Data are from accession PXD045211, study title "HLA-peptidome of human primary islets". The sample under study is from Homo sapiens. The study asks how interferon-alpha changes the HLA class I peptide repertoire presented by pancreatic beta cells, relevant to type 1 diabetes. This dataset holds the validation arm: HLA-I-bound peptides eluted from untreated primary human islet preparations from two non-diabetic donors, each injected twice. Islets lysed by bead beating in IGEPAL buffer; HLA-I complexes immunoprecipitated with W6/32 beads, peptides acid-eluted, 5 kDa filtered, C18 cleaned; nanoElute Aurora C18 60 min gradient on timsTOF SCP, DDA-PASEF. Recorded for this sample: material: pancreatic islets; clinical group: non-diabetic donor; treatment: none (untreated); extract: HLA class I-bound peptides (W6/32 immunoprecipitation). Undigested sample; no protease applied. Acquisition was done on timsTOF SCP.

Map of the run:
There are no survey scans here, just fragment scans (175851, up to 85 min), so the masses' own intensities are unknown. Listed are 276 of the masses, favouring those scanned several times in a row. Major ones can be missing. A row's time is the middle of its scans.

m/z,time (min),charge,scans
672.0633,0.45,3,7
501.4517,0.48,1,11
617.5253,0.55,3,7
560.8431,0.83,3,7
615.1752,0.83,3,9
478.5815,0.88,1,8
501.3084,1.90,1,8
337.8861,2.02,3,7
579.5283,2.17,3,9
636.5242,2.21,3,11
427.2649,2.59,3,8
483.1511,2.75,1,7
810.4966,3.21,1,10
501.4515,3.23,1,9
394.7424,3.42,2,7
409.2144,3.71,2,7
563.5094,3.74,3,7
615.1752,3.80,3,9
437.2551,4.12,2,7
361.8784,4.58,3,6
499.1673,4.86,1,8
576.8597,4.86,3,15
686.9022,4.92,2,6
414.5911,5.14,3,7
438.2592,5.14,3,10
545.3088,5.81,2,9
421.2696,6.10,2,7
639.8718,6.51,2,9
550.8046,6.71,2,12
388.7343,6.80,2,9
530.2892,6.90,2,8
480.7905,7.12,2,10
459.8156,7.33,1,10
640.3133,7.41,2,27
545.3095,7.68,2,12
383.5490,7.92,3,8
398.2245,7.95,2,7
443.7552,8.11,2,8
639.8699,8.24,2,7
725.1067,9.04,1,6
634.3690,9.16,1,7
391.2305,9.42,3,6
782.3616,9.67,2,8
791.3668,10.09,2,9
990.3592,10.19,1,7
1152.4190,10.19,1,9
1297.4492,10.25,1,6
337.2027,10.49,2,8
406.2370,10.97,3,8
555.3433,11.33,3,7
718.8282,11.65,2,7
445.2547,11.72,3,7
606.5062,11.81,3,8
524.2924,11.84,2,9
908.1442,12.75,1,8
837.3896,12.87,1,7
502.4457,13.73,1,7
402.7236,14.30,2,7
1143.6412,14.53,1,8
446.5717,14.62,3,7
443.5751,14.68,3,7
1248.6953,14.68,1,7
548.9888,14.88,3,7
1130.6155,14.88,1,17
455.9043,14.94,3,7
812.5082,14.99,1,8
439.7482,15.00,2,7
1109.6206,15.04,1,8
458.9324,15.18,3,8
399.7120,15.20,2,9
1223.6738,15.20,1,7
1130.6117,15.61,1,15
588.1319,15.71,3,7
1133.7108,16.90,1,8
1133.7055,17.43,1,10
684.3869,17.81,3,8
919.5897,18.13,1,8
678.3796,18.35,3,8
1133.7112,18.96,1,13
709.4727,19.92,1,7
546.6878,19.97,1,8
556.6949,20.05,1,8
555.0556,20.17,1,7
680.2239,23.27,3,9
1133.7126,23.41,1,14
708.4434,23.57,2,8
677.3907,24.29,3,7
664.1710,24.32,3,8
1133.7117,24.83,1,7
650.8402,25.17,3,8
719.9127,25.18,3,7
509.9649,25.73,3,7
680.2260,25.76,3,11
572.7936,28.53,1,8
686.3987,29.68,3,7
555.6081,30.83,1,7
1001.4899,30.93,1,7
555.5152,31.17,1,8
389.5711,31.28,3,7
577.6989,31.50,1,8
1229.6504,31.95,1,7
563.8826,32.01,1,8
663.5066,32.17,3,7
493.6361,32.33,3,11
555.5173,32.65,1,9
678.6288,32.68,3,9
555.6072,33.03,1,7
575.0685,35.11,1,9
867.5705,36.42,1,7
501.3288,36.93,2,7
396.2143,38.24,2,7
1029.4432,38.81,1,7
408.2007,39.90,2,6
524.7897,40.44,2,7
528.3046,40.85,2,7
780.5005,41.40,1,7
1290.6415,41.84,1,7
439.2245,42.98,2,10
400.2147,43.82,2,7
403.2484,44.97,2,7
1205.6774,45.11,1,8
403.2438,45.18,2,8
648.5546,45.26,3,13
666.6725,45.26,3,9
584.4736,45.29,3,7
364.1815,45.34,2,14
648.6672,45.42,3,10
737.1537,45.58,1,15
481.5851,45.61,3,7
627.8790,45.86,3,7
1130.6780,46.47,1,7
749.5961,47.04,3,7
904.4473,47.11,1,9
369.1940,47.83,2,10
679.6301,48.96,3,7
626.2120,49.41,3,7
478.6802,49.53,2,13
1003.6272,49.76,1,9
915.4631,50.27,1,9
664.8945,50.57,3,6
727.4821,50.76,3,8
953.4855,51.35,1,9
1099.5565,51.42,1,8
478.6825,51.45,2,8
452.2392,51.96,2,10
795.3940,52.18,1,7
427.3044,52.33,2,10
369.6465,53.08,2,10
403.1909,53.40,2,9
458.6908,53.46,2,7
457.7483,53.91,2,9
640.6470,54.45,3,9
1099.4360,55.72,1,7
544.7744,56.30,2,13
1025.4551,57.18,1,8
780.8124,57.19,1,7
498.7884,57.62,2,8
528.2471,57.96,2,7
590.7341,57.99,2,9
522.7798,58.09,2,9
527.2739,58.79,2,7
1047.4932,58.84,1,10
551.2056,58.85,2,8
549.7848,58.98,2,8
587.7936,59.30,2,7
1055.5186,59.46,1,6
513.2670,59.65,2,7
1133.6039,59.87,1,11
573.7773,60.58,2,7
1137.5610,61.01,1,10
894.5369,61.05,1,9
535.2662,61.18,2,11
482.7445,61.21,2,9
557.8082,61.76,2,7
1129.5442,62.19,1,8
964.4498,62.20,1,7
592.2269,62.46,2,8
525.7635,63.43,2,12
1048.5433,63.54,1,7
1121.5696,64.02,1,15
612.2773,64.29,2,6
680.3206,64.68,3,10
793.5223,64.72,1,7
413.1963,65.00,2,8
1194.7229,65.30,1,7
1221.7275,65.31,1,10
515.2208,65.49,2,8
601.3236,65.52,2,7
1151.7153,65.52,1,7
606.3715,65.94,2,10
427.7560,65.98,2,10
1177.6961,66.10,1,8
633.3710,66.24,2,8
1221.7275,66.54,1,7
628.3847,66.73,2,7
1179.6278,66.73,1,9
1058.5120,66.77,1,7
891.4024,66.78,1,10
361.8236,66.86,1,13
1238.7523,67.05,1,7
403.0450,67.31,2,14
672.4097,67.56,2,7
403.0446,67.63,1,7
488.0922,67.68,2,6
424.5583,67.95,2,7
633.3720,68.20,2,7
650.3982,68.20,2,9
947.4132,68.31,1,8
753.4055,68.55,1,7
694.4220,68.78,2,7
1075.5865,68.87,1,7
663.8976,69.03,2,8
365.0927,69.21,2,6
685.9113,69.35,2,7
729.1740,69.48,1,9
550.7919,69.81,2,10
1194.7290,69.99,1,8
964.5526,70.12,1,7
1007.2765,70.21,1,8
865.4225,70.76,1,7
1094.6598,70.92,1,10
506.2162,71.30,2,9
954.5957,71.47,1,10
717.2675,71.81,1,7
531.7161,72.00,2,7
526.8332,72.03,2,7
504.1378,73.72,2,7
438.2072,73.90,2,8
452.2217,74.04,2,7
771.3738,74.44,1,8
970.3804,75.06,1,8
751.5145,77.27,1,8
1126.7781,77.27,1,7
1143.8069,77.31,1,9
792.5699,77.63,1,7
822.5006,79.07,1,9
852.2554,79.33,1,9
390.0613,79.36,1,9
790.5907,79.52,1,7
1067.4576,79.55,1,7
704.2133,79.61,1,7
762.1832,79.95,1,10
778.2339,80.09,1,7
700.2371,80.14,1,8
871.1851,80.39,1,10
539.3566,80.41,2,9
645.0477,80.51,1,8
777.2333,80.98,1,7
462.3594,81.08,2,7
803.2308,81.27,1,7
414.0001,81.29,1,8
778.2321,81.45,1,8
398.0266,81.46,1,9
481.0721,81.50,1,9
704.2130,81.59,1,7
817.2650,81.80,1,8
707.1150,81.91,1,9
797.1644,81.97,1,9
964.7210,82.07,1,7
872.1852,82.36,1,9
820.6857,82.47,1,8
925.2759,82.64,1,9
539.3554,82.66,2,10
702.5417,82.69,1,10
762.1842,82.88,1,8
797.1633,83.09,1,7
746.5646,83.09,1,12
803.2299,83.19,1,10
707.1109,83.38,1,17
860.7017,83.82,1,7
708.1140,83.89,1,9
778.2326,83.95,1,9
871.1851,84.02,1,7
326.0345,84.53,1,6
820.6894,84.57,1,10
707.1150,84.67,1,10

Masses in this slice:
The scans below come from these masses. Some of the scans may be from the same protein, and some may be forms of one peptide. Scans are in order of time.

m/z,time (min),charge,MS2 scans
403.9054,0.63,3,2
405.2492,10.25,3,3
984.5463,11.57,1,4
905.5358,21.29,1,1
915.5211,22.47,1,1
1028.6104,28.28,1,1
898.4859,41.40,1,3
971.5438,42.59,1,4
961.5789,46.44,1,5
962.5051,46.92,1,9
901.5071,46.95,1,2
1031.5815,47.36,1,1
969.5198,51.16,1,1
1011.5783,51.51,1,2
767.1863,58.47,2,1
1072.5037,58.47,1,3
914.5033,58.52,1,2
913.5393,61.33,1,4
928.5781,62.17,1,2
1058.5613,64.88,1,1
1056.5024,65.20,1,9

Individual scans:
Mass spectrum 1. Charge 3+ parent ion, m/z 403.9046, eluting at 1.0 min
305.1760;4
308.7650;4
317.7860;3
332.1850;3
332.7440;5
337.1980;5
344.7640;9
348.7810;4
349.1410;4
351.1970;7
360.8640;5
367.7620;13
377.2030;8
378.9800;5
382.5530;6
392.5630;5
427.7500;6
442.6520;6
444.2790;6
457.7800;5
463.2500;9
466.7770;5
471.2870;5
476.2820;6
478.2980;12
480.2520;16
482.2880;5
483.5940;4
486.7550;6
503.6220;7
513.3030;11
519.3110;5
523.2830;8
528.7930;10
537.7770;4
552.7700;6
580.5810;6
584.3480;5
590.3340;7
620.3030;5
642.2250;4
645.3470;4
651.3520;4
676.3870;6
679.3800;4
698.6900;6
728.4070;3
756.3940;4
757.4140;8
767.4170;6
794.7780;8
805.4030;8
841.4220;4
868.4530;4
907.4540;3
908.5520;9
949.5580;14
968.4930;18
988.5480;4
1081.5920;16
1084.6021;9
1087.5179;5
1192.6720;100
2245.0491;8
Ion assignments:
y4 480.2520
y6 +AK 679.3800
y9 +TTS 968.4930
y10 +I 1081.5920
b4 444.2790
b9++ 466.7770
y5-H2O 590.3340
b5-H2O 513.3030
b6-H2O 584.3480
b9-H2O++ 457.7800
b10-H2O++ 523.2830
Suggested sequence: KITTSAKTTMK [0.99]

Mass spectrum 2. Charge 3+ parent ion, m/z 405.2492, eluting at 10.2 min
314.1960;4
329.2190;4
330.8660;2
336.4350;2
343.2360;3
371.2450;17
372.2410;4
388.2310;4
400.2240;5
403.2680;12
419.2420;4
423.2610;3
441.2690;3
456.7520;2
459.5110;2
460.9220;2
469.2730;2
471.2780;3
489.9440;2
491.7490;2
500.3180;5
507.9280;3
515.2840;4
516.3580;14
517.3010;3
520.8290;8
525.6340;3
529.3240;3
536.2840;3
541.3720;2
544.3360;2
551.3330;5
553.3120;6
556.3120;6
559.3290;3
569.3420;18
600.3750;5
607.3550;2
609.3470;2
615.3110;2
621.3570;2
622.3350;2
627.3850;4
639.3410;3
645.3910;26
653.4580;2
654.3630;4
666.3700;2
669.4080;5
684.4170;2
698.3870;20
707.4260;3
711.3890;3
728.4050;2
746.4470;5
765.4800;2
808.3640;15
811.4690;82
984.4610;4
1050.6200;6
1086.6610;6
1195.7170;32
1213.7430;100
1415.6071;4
Ion assignments:
y3 +KQK 403.2680
y4 +L 516.3580
y5 +E 645.3910
y6 +T 746.4470
y9++ +LTP 529.3240
b3 +RLT 371.2450
b5 +PT 569.3420
b6 +E 698.3870
b7 +L 811.4690
y5-H2O 627.3850
y5-H2O++ 314.1960
b5-H2O 551.3330
b9-NH3 1050.6200
precursor 1213.7430
Suggested sequence: RLTPTELKQK [0.99]

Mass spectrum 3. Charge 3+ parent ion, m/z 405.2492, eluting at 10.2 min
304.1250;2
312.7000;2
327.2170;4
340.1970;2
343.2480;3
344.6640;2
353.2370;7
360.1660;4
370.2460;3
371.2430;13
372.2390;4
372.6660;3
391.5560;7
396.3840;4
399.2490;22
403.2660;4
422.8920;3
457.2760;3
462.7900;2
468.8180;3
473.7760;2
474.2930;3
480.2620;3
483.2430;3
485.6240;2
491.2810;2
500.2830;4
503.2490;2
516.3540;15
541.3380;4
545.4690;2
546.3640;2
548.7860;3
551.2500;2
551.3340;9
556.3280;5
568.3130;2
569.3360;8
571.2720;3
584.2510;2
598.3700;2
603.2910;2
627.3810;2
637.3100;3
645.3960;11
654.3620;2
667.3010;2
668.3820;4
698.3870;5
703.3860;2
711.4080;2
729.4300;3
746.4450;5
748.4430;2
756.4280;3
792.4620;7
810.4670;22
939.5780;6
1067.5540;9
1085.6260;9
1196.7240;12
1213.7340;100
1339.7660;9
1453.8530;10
The same precursor as scan 2 and at about the same time. Recurring here: scan 2's b3, b6, y3, y4, y5 and y6.
Ion assignments:
y3 +KQK 403.2660
y4 +L 516.3540
y5 +E 645.3960
y6 +T 746.4450
b3 +RLT 371.2430
b6 +PTE 698.3870
b8 +LK 939.5780
y5-H2O 627.3810
b5-H2O 551.3340
a3 343.2480
precursor-H2O+++ 399.2490
precursor 1213.7340
internal LKQ 370.2460
internal PTELK 569.3360
Suggested sequence: RLTPTELKQK [0.99]

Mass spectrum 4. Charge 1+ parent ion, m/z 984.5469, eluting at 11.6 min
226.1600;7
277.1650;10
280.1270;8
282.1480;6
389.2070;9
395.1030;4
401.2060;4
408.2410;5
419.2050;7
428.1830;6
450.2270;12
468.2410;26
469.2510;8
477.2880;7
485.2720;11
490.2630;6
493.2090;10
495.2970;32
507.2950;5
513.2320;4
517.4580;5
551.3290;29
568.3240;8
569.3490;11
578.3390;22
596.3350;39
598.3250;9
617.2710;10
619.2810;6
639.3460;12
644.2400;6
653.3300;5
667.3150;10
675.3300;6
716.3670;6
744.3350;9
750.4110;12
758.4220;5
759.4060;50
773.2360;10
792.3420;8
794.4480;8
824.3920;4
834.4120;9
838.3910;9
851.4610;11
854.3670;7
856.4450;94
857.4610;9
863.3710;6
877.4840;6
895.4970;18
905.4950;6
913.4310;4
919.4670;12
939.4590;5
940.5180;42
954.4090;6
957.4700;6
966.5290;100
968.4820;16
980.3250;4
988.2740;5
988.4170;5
Ion assignments:
y4 389.2070
y5 +T 490.2630
y8 +PTA 759.4060
y9 +P 856.4450
b2 +KP 226.1600
b5 +PTA 495.2970
b6 +T 596.3350
b8 +PT 794.4480
b9 +T 895.4970
b5-H2O 477.2880
b6-H2O 578.3390
b9-H2O 877.4840
precursor-H2O 966.5290
internal TPTT 401.2060
y9 13C 857.4610
Suggested sequence: KPPTATPTTA [0.99]

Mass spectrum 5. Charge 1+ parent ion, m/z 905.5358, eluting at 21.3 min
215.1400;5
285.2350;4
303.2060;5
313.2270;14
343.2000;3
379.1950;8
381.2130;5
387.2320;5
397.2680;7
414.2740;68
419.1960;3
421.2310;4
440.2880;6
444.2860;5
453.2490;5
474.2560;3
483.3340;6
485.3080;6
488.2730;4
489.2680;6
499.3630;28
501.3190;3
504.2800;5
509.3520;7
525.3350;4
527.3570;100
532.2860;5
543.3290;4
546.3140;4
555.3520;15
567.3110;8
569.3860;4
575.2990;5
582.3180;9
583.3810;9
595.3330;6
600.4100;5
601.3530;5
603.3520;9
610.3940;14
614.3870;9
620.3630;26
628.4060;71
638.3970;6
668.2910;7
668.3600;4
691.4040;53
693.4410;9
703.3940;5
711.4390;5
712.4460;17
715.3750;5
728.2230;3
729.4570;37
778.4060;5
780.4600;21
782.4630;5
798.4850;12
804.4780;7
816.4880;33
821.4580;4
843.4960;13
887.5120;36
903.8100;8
Ion assignments:
y6 620.3630
y7 +A 691.4040
y8 +L 804.4780
b2 +TL 215.1400
b4 +AK 414.2740
b5 +I 527.3570
b6 +T 628.4060
b7 +T 729.4570
b8 +S 816.4880
y5-H2O 474.2560
b5-H2O 509.3520
b6-H2O 610.3940
b7-H2O 711.4390
b8-H2O 798.4850
a5 499.3630
a6 600.4100
precursor-H2O 887.5120
internal LAK 313.2270
internal KITT 444.2860
Suggested sequence: TLAKITTSA [0.99]

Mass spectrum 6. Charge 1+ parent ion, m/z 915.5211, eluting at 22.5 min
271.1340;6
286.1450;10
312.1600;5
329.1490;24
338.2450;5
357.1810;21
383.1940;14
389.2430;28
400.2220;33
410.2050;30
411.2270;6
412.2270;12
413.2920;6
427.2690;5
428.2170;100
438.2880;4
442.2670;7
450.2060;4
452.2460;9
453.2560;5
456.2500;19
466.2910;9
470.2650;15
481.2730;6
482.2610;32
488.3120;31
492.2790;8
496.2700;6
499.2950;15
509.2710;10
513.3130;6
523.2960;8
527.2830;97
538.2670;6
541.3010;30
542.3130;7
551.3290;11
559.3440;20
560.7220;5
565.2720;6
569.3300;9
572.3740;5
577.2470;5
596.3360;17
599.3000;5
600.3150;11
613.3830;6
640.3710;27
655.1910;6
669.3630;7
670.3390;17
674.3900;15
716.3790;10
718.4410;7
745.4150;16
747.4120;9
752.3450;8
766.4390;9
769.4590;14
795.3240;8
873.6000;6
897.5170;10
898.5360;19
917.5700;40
Ion assignments:
y3 +IEK 389.2430
y4 +V 488.3120
y5 +A 559.3440
y7 +AD 745.4150
b4 357.1810
b5 +A 428.2170
b6 +V 527.2830
b7 +I 640.3710
b5-H2O 410.2050
b6-H2O 509.2710
a5 400.2220
a6 499.2950
precursor-H2O 897.5170
internal VAD 286.1450
Suggested sequence: AVADAVIEK [0.99]

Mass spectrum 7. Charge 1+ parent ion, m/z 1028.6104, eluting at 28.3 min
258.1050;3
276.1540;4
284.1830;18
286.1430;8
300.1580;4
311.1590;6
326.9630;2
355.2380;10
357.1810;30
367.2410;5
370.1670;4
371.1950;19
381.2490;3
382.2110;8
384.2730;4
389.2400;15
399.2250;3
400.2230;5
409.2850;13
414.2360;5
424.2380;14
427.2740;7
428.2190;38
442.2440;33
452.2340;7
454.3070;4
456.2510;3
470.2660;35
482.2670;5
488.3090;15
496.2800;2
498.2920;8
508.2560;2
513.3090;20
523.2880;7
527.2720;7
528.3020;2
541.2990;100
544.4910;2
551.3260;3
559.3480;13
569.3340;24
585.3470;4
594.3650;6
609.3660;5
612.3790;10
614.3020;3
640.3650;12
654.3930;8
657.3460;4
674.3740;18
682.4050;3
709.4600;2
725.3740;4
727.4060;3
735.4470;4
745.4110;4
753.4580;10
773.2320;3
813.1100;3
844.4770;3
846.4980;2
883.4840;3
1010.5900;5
Relative to scan 6, this peptide measures about 113.09 Da heavier. Shared peaks include that scan's y3, y4, y5 and y7. Moved by the same mass: that scan's b4 to 470.2660 (b5 here), b5 to 541.2990 (b6 here), b6 to 640.3650 (b7 here), b7 to 753.4580 (b8 here).
Ion assignments:
y2 +EK 276.1540
y3 +I 389.2400
y4 +V 488.3090
y5 +A 559.3480
y6 +D 674.3740
y7 +A 745.4110
y8 +V 844.4770
b4 355.2380
b5 +D 470.2660
b6 +A 541.2990
b7 +V 640.3650
b8 +I 753.4580
y6-NH3 657.3460
y7-H2O 727.4060
b6-H2O 523.2880
b8-H2O 735.4470
a6 513.3090
a7 612.3790
precursor-H2O 1010.5900
internal ADA 258.1050
internal VAD 286.1430
internal AVAD 357.1810
internal DAVI 399.2250
Suggested sequence: LAVADAVIEK [0.99]

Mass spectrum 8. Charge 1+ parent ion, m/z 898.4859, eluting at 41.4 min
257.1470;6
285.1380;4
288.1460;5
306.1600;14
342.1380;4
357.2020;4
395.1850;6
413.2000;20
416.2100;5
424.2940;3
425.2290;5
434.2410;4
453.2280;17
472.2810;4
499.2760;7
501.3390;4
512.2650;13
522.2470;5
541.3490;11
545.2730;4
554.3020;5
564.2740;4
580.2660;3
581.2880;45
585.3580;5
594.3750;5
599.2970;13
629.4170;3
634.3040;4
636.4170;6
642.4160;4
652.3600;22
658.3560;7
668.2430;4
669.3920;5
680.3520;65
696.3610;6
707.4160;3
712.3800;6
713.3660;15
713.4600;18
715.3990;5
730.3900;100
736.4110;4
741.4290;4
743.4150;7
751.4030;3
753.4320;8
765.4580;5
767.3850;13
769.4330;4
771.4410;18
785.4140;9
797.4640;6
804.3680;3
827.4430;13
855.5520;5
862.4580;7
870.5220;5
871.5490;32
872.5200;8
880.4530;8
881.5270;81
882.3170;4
Ion assignments:
y6 730.3900
y7 +P 827.4430
b3 +APH 306.1600
b4 +F 453.2280
b5 +Q 581.2880
b6 +V 680.3520
b7 +S 767.3850
y6-H2O 712.3800
y6-NH3 713.3660
a4 425.2290
a6 652.3600
internal HF 285.1380
internal HFQ 413.2000
internal HFQV 512.2650
Suggested sequence: APHFQVSL [0.98]

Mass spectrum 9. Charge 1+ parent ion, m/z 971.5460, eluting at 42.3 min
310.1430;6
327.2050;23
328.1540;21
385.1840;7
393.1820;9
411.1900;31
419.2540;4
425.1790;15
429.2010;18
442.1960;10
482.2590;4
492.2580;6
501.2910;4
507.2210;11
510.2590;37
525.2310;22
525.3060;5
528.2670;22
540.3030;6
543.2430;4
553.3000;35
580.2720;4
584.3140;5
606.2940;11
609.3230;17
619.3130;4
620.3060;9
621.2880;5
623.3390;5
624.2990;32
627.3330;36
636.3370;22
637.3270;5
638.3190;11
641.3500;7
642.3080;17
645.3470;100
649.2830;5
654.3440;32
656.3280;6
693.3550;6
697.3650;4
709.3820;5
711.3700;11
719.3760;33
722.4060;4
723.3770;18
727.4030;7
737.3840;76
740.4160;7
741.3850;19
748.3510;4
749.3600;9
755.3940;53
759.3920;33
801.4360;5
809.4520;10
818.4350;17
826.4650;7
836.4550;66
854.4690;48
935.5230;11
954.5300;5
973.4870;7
Ion assignments:
y4 419.2540
y6 +PE 645.3470
y7 +N 759.3920
b3 +VLN 327.2050
b5 +PE 553.3000
b6 +T 654.3440
b7 +T 755.3940
b8 +V 854.4690
y6-H2O 627.3330
y7-H2O 741.3850
b6-H2O 636.3370
b6-NH3 637.3270
b7-H2O 737.3840
b8-H2O 836.4550
a5 525.3060
a7 727.4030
a8 826.4650
precursor-NH3 954.5300
internal PET-H2O 310.1430
internal PET 328.1540
internal PETT 429.2010
internal NPET 442.1960
internal PETTV 528.2670
Suggested sequence: VLNPETTVV [0.99]

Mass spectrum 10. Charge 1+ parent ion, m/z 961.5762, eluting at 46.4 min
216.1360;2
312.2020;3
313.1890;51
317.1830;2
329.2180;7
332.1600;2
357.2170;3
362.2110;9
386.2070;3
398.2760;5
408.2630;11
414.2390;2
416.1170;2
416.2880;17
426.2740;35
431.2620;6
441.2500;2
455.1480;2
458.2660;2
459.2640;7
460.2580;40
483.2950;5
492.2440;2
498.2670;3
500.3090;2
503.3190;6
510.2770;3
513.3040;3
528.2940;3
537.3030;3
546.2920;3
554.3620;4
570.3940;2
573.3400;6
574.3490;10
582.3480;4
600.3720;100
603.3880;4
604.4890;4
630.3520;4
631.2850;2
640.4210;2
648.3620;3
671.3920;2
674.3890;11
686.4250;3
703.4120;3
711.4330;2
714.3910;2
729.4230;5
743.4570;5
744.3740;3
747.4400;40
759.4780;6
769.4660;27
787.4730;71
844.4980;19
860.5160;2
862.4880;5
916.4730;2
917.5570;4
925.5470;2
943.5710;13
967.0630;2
Ion assignments:
y4 416.2880
y5 +S 503.3190
y6 +P 600.3720
y7 +F 747.4400
y8 +L 860.5160
b3 +TLF 362.2110
b4 +P 459.2640
b5 +S 546.2920
b6 +K 674.3890
b7 +I 787.4730
b8 +G 844.4980
y4-H2O 398.2760
y7-H2O 729.4230
b4-H2O 441.2500
b7-H2O 769.4660
a4 431.2620
a7 759.4780
precursor-H2O 943.5710
internal SK 216.1360
internal PSK 313.1890
internal SKI 329.2180
internal FPS 332.1600
internal PSKI 426.2740
internal FPSK 460.2580
internal PSKIG 483.2950
Suggested sequence: TLFPSKIGV [0.99]

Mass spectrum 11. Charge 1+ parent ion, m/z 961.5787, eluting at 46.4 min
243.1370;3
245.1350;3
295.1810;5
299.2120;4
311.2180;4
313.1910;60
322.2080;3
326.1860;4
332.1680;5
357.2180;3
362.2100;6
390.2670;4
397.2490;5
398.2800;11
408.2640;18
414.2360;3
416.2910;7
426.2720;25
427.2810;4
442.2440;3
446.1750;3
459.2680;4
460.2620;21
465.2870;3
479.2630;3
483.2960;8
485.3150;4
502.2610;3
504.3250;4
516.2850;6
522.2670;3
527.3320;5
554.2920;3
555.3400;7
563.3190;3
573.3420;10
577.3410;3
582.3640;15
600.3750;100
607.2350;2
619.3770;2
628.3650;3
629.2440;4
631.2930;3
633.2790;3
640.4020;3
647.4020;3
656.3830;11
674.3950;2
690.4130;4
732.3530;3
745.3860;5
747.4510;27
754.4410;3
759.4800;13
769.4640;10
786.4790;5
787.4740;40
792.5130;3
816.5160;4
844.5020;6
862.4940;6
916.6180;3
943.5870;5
The same precursor as scan 10 and at about the same time. Recurring here: that scan's b3, b4, b6, b7, b8, y4, y6 and y7.
Ion assignments:
y4 416.2910
y6 +PS 600.3750
y7 +F 747.4510
b3 +TLF 362.2100
b4 +P 459.2680
b6 +SK 674.3950
b7 +I 787.4740
b8 +G 844.5020
y4-H2O 398.2800
y5-H2O 485.3150
y6-H2O 582.3640
b6-H2O 656.3830
b7-H2O 769.4640
a7 759.4800
a8 816.5160
precursor-H2O 943.5870
internal FP 245.1350
internal PSK-H2O 295.1810
internal KIG 299.2120
internal PSK 313.1910
internal FPS 332.1680
internal PSKI 426.2720
internal FPSK 460.2620
internal PSKIG 483.2960
internal PSKI 13C 427.2810
Suggested sequence: TLFPSKIGV [0.99]

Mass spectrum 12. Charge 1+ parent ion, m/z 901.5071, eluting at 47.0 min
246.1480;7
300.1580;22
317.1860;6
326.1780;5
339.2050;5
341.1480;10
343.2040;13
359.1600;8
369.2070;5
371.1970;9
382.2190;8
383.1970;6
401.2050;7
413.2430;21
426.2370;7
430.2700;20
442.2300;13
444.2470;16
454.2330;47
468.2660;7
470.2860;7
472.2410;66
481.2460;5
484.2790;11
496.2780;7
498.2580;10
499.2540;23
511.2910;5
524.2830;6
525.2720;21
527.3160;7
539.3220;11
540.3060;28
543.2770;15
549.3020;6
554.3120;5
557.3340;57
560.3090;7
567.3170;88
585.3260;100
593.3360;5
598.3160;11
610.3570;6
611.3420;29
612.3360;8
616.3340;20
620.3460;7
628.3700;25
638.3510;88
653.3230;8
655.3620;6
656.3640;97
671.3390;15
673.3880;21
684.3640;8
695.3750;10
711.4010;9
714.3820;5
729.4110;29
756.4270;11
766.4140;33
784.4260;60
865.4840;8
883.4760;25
Ion assignments:
y2 +QV 246.1480
y3 +A 317.1860
y4 +L 430.2700
y6 +GE 616.3340
y7 +I 729.4110
b4 343.2040
b5 +E 472.2410
b6 +L 585.3260
b7 +A 656.3640
b8 +Q 784.4260
y4-NH3 413.2430
y6-H2O 598.3160
y7-H2O 711.4010
b5-H2O 454.2330
b6-H2O 567.3170
b7-H2O 638.3510
b8-H2O 766.4140
a5 444.2470
a6 557.3340
a7 628.3700
a8 756.4270
precursor-H2O 883.4760
internal IGE 300.1580
internal GELA 371.1970
internal TIGE 401.2050
internal ELAQ 442.2300
Suggested sequence: ATIGELAQV [0.85]

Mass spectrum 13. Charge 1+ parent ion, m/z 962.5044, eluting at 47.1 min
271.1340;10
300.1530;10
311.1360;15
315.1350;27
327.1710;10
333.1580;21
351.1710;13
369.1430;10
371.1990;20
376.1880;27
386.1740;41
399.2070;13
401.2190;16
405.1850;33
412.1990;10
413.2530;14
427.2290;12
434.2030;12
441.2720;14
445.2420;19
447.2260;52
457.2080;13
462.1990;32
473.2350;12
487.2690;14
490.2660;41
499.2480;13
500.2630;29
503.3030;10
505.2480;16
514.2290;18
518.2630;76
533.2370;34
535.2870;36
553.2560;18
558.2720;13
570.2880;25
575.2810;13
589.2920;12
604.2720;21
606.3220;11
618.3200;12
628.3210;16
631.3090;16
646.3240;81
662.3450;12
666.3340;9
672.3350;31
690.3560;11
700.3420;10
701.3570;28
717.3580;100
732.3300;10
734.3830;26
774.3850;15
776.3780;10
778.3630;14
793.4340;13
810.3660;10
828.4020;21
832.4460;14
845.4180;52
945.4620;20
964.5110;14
Ion assignments:
y4 445.2420
y6 +DA 631.3090
b4 447.2260
b5 +A 518.2630
b6 +Q 646.3240
b7 +A 717.3580
b8 +Q 845.4180
y4-H2O 427.2290
y5-NH3 499.2480
a5 490.2660
a6 618.3200
precursor-NH3 945.4620
internal DAQ 315.1350
internal LFD 376.1880
internal DAQA 386.1740
internal FDAQ 462.1990
Suggested sequence: ALFDAQAQV [0.95]

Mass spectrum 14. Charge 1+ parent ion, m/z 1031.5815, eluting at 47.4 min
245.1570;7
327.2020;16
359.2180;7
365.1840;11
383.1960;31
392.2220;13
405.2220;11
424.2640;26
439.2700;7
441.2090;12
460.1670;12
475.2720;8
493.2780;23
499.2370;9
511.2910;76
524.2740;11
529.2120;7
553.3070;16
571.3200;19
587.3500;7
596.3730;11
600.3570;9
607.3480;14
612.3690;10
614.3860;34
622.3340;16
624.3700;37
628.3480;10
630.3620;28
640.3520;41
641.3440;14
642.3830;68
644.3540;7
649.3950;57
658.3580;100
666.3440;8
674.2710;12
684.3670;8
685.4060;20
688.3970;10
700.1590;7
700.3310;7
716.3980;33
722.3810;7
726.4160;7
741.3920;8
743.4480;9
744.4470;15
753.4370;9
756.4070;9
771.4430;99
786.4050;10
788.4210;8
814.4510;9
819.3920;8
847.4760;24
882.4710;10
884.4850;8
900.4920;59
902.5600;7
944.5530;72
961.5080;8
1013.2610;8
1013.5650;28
Ion assignments:
y5 649.3950
y8 +PPT 944.5530
b4 383.1960
b5 +K 511.2910
b6 +F 658.3580
b7 +L 771.4430
b8 +E 900.4920
b4-H2O 365.1840
b5-H2O 493.2780
b6-H2O 640.3520
b6-NH3 641.3440
b7-H2O 753.4370
b8-H2O 882.4710
a6 630.3620
a7 743.4480
precursor-H2O 1013.5650
internal PTK 327.2020
internal PPTK 424.2640
internal PPTKF 571.3200
internal PTKFL 587.3500
internal PTKFLE 716.3980
Suggested sequence: SPPTKFLEL [0.99]

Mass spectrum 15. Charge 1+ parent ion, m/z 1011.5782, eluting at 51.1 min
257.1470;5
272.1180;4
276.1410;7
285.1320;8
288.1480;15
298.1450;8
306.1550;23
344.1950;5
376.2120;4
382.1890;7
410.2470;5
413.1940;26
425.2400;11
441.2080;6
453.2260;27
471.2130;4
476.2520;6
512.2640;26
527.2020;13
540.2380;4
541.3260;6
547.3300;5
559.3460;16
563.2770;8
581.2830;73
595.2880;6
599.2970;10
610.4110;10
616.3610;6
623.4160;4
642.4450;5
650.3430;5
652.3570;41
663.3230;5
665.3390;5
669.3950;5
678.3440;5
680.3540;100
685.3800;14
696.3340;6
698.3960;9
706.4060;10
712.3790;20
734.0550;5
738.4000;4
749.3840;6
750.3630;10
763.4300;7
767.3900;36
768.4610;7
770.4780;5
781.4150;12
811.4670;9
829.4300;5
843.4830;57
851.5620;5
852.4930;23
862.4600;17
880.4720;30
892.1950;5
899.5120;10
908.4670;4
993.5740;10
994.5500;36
Against scan 8, the neutral mass is about 113.09 Da heavier. Recurring here: scan 8's b3, b4, b5, b6 and b7. Shifted by that mass: scan 8's y6 to 843.4830 (y7 here).
Ion assignments:
y5 559.3460
y6 +F 706.4060
y7 +H 843.4830
b3 +APH 306.1550
b4 +F 453.2260
b5 +Q 581.2830
b6 +V 680.3540
b7 +S 767.3900
b8 +L 880.4720
y5-H2O 541.3260
b5-H2O 563.2770
b6-NH3 663.3230
b7-H2O 749.3840
b7-NH3 750.3630
b8-H2O 862.4600
a6 652.3570
precursor-H2O 993.5740
precursor-NH3 994.5500
internal HF 285.1320
internal PHF 382.1890
internal HFQ 413.1940
internal HFQV 512.2640
Suggested sequence: APHFQVSLL [0.99]

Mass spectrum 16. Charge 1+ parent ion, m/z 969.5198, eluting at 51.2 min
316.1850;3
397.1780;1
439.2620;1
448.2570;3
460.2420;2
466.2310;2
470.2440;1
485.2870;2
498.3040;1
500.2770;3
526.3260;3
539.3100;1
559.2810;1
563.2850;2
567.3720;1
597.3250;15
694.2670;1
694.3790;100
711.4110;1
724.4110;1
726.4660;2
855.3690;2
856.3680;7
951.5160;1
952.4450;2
Ion assignments: none made
Suggested sequence: not identified

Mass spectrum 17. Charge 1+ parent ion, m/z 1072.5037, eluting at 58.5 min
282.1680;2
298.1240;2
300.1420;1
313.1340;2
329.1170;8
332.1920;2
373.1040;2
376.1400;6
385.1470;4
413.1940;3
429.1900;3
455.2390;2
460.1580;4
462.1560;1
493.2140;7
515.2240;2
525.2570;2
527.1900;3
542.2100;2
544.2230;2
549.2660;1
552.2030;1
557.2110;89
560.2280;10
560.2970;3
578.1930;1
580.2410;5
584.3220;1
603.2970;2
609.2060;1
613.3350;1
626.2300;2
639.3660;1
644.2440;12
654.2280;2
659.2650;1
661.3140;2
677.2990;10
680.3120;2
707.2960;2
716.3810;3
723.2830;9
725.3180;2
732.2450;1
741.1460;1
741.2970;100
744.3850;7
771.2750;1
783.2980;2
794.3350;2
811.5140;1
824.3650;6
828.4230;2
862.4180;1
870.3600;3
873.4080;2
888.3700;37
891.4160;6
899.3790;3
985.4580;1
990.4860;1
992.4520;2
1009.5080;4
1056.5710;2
Ion assignments:
y2 +M(ox)Y 329.1170
y3 +M 460.1580
y4 +P 557.2110
y5 +S 644.2440
y6 +P 741.2970
y7 +F 888.3700
b6 613.3350
b7 +M 744.3850
b8 +M(ox) 891.4160
y4-CH4SO 493.2140
y5-CH4SO 580.2410
y5-H2O 626.2300
y6-CH4SO 677.2990
y6-H2O 723.2830
y7-CH4SO 824.3650
y7-H2O 870.3600
b8-H2O 873.4080
a7 716.3810
internal PMM(ox) 376.1400
internal PSPMM(ox) 560.2280
Suggested sequence: AIFPSPMM(ox)Y [0.95]

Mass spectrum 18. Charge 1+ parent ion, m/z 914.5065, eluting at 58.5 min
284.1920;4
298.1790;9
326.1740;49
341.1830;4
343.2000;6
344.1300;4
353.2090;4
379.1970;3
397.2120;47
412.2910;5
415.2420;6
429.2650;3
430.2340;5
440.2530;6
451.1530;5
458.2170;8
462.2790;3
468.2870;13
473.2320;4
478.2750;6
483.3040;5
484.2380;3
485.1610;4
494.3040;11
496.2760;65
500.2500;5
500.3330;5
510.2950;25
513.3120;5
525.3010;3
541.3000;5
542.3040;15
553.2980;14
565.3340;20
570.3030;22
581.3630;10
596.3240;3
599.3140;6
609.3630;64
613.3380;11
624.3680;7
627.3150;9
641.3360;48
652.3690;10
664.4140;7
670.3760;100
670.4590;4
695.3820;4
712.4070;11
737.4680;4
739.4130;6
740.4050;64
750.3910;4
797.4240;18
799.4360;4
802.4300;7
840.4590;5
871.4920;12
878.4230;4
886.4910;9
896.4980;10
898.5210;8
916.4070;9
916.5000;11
Ion assignments:
y7 670.3760
b5 570.3030
b6 +A 641.3360
b7 +V 740.4050
b8 +G 797.4240
y7-H2O 652.3690
a5 542.3040
a6 613.3380
a7 712.4070
precursor-H2O 896.4980
internal PDI 326.1740
internal MPD 344.1300
internal PDIA 397.2120
internal PDIAV 496.2760
internal PDIAVG 553.2980
Suggested sequence: LMPDIAVGV [0.99]

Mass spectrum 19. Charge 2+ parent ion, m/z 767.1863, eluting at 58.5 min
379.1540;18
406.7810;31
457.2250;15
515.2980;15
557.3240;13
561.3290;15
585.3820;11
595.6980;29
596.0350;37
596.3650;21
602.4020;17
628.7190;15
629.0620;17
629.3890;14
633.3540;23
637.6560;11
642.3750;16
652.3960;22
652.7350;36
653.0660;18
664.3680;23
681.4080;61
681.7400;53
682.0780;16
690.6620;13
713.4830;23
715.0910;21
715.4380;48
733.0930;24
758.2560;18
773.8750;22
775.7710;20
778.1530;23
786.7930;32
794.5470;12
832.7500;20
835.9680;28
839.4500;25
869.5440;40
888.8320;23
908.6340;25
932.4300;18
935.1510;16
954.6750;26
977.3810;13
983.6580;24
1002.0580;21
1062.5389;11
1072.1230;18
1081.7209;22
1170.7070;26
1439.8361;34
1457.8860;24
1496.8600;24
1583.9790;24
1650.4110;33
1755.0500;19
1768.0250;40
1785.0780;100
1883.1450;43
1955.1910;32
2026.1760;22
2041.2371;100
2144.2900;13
Ion assignments: none made
Suggested sequence: unidentified

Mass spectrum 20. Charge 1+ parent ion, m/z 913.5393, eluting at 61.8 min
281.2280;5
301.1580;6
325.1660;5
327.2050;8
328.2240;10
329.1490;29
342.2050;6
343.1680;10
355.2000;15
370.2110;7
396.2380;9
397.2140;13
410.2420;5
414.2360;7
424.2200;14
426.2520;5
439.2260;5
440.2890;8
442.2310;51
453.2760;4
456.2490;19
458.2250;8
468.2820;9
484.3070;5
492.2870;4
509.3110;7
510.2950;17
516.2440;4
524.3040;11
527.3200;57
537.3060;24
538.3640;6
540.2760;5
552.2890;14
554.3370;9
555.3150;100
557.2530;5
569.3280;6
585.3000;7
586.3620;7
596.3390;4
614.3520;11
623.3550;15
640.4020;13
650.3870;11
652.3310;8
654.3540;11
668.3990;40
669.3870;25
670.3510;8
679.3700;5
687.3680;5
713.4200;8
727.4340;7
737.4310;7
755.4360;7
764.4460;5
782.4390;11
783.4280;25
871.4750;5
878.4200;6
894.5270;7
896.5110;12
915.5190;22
Ion assignments:
y7 687.3680
b3 +LLD 342.2050
b5 +GG 456.2490
b6 +V 555.3150
b7 +I 668.3990
b8 +N 782.4390
y4-H2O 440.2890
y7-NH3 670.3510
y8-NH3 783.4280
b6-H2O 537.3060
b7-H2O 650.3870
a6 527.3200
a7 640.4020
precursor-NH3 896.5110
internal VIN 327.2050
internal DGGV 329.1490
internal LDGG 343.1680
Suggested sequence: LLDGGVINL [0.95]

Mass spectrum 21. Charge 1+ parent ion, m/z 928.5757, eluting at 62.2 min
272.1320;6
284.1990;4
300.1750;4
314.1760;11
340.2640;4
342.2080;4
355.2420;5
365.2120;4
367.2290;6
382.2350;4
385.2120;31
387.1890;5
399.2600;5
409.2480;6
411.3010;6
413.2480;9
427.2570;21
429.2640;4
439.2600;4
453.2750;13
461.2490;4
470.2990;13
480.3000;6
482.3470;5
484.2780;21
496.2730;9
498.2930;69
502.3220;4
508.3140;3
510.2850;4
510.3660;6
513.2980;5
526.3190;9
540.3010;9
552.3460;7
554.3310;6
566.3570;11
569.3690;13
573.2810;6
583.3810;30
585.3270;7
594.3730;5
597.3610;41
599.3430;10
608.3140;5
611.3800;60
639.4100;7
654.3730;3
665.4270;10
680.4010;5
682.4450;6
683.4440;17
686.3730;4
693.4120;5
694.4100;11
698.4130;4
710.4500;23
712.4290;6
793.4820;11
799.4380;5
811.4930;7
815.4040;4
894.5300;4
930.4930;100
Ion assignments:
y5 502.3220
b4 427.2570
b5 +A 498.2930
b6 +L 611.3800
b7 +V 710.4500
b8 +T 811.4930
b4-H2O 409.2480
b8-H2O 793.4820
a4 399.2600
a5 470.2990
a6 583.3810
a7 682.4450
internal ALV 284.1990
internal LAE 314.1760
internal LAEA 385.2120
Suggested sequence: LLAEALVTV [0.90] or ILAEGITIV [0.05]

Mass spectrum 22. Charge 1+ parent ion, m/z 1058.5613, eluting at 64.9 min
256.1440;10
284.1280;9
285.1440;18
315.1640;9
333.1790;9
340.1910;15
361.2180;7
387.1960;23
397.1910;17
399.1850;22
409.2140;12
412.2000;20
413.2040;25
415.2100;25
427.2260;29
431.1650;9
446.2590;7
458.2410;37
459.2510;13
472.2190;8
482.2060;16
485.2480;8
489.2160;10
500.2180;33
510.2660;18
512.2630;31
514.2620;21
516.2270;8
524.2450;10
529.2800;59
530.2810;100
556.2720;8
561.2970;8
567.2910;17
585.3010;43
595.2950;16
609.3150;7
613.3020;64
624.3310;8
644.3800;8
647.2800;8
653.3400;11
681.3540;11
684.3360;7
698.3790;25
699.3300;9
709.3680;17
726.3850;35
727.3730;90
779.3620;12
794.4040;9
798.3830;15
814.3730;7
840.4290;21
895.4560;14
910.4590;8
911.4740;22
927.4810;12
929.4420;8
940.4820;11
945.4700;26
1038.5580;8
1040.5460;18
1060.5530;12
Ion assignments:
y3 +NSL 333.1790
y4 +L 446.2590
y8 945.4700
b3 +IPE 340.1910
b4 +S 427.2260
b5 +W 613.3020
b6 +L 726.3850
b7 +N 840.4290
b8 +S 927.4810
y3-H2O 315.1640
b4-H2O 409.2140
b5-H2O 595.2950
b8-NH3 910.4590
a5 585.3010
precursor-H2O 1040.5460
internal PESW 500.2180
Suggested sequence: IPESWLNSL [0.99]

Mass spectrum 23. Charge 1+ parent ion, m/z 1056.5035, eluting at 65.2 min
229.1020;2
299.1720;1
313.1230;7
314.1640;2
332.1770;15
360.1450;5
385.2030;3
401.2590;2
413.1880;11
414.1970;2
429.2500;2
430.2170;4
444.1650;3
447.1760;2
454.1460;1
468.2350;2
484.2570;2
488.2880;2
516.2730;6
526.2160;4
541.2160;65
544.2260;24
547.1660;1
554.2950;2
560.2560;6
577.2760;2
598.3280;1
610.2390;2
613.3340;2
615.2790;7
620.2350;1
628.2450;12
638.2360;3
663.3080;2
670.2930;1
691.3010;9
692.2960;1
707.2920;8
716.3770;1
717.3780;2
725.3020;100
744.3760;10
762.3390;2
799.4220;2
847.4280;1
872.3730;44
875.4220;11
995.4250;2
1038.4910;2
Against scan 17, the neutral mass is about 16.00 Da lighter. The peaks in common include scan 17's b6 and b7. Moved by the same mass: that scan's b8 to 875.4220, y2 to 313.1230, y3 to 444.1650, y4 to 541.2160, y5 to 628.2450.
Ion assignments:
y2 +MY 313.1230
y3 +M 444.1650
y4 +P 541.2160
y5 +S 628.2450
y6 +P 725.3020
y7 +F 872.3730
b4 429.2500
b5 +S 516.2730
b6 +P 613.3340
b7 +M 744.3760
b8 +M 875.4220
y5-H2O 610.2390
y6-H2O 707.2920
a4 401.2590
a5 488.2880
a7 716.3770
a8 847.4280
precursor-H2O 1038.4910
internal PM 229.1020
internal PMM 360.1450
internal PSPM 413.1880
internal SPMM 447.1760
internal PSPMM 544.2260
internal PSPM 13C 414.1970
Suggested sequence: AIFPSPMMY [0.99]

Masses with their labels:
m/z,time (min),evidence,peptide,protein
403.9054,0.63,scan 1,KITTSAKTTMK,MUC20
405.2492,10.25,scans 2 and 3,RLTPTELKQK,PAPSS1
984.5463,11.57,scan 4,KPPTATPTTA,MUC20
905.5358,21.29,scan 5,TLAKITTSA,MUC20
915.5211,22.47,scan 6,AVADAVIEK,WARS2
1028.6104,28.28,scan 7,LAVADAVIEK,WARS2
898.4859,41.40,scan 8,APHFQVSL,MUC20
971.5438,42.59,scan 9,VLNPETTVV,PAPSS1
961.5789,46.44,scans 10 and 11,TLFPSKIGV,MOB1A (or a close relative)
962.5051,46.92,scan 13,ALFDAQAQV,TYK2
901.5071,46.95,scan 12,ATIGELAQV,MTOR
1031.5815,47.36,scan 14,SPPTKFLEL,TYK2
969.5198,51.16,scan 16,not assigned,-
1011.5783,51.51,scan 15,APHFQVSLL,MUC20
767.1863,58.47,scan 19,not assigned,-
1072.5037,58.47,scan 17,AIFPSPMM(ox)Y,PAPSS1
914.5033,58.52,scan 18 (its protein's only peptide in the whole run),LMPDIAVGV,BTBD7 (rests on one peptide)
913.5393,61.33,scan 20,LLDGGVINL,PAPSS1
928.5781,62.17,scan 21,LLAEALVTV,MUC20
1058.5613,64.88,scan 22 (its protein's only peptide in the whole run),IPESWLNSL,PIGP (rests on one peptide)
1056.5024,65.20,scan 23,AIFPSPMMY,PAPSS1

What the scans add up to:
- Scans 1, 4, 5, 8, 15 and 21: 6 peptides of Mucin-20 (MUC20, Q8N307). These scans cover residues 408-416, 624-646 and 696-704 of its 709 residues.
- Scans 2, 3, 9, 17, 20 and 23: 4 peptides of Bifunctional 3'-phosphoadenosine 5'-phosphosulfate synthase 1 (PAPSS1, O43252). These scans cover residues 296-304, 397-406 and 480-497 of its 624 residues.
- Scans 6 and 7: 2 peptides of Tryptophan--tRNA ligase, mitochondrial (WARS2, Q9UGM6). These scans cover residues 304-313 of its 360 residues.
- Scans 13 and 14: 2 peptides of Non-receptor tyrosine-protein kinase TYK2 (TYK2, P29597). These scans cover residues 75-83 and 1103-1111 of its 1187 residues.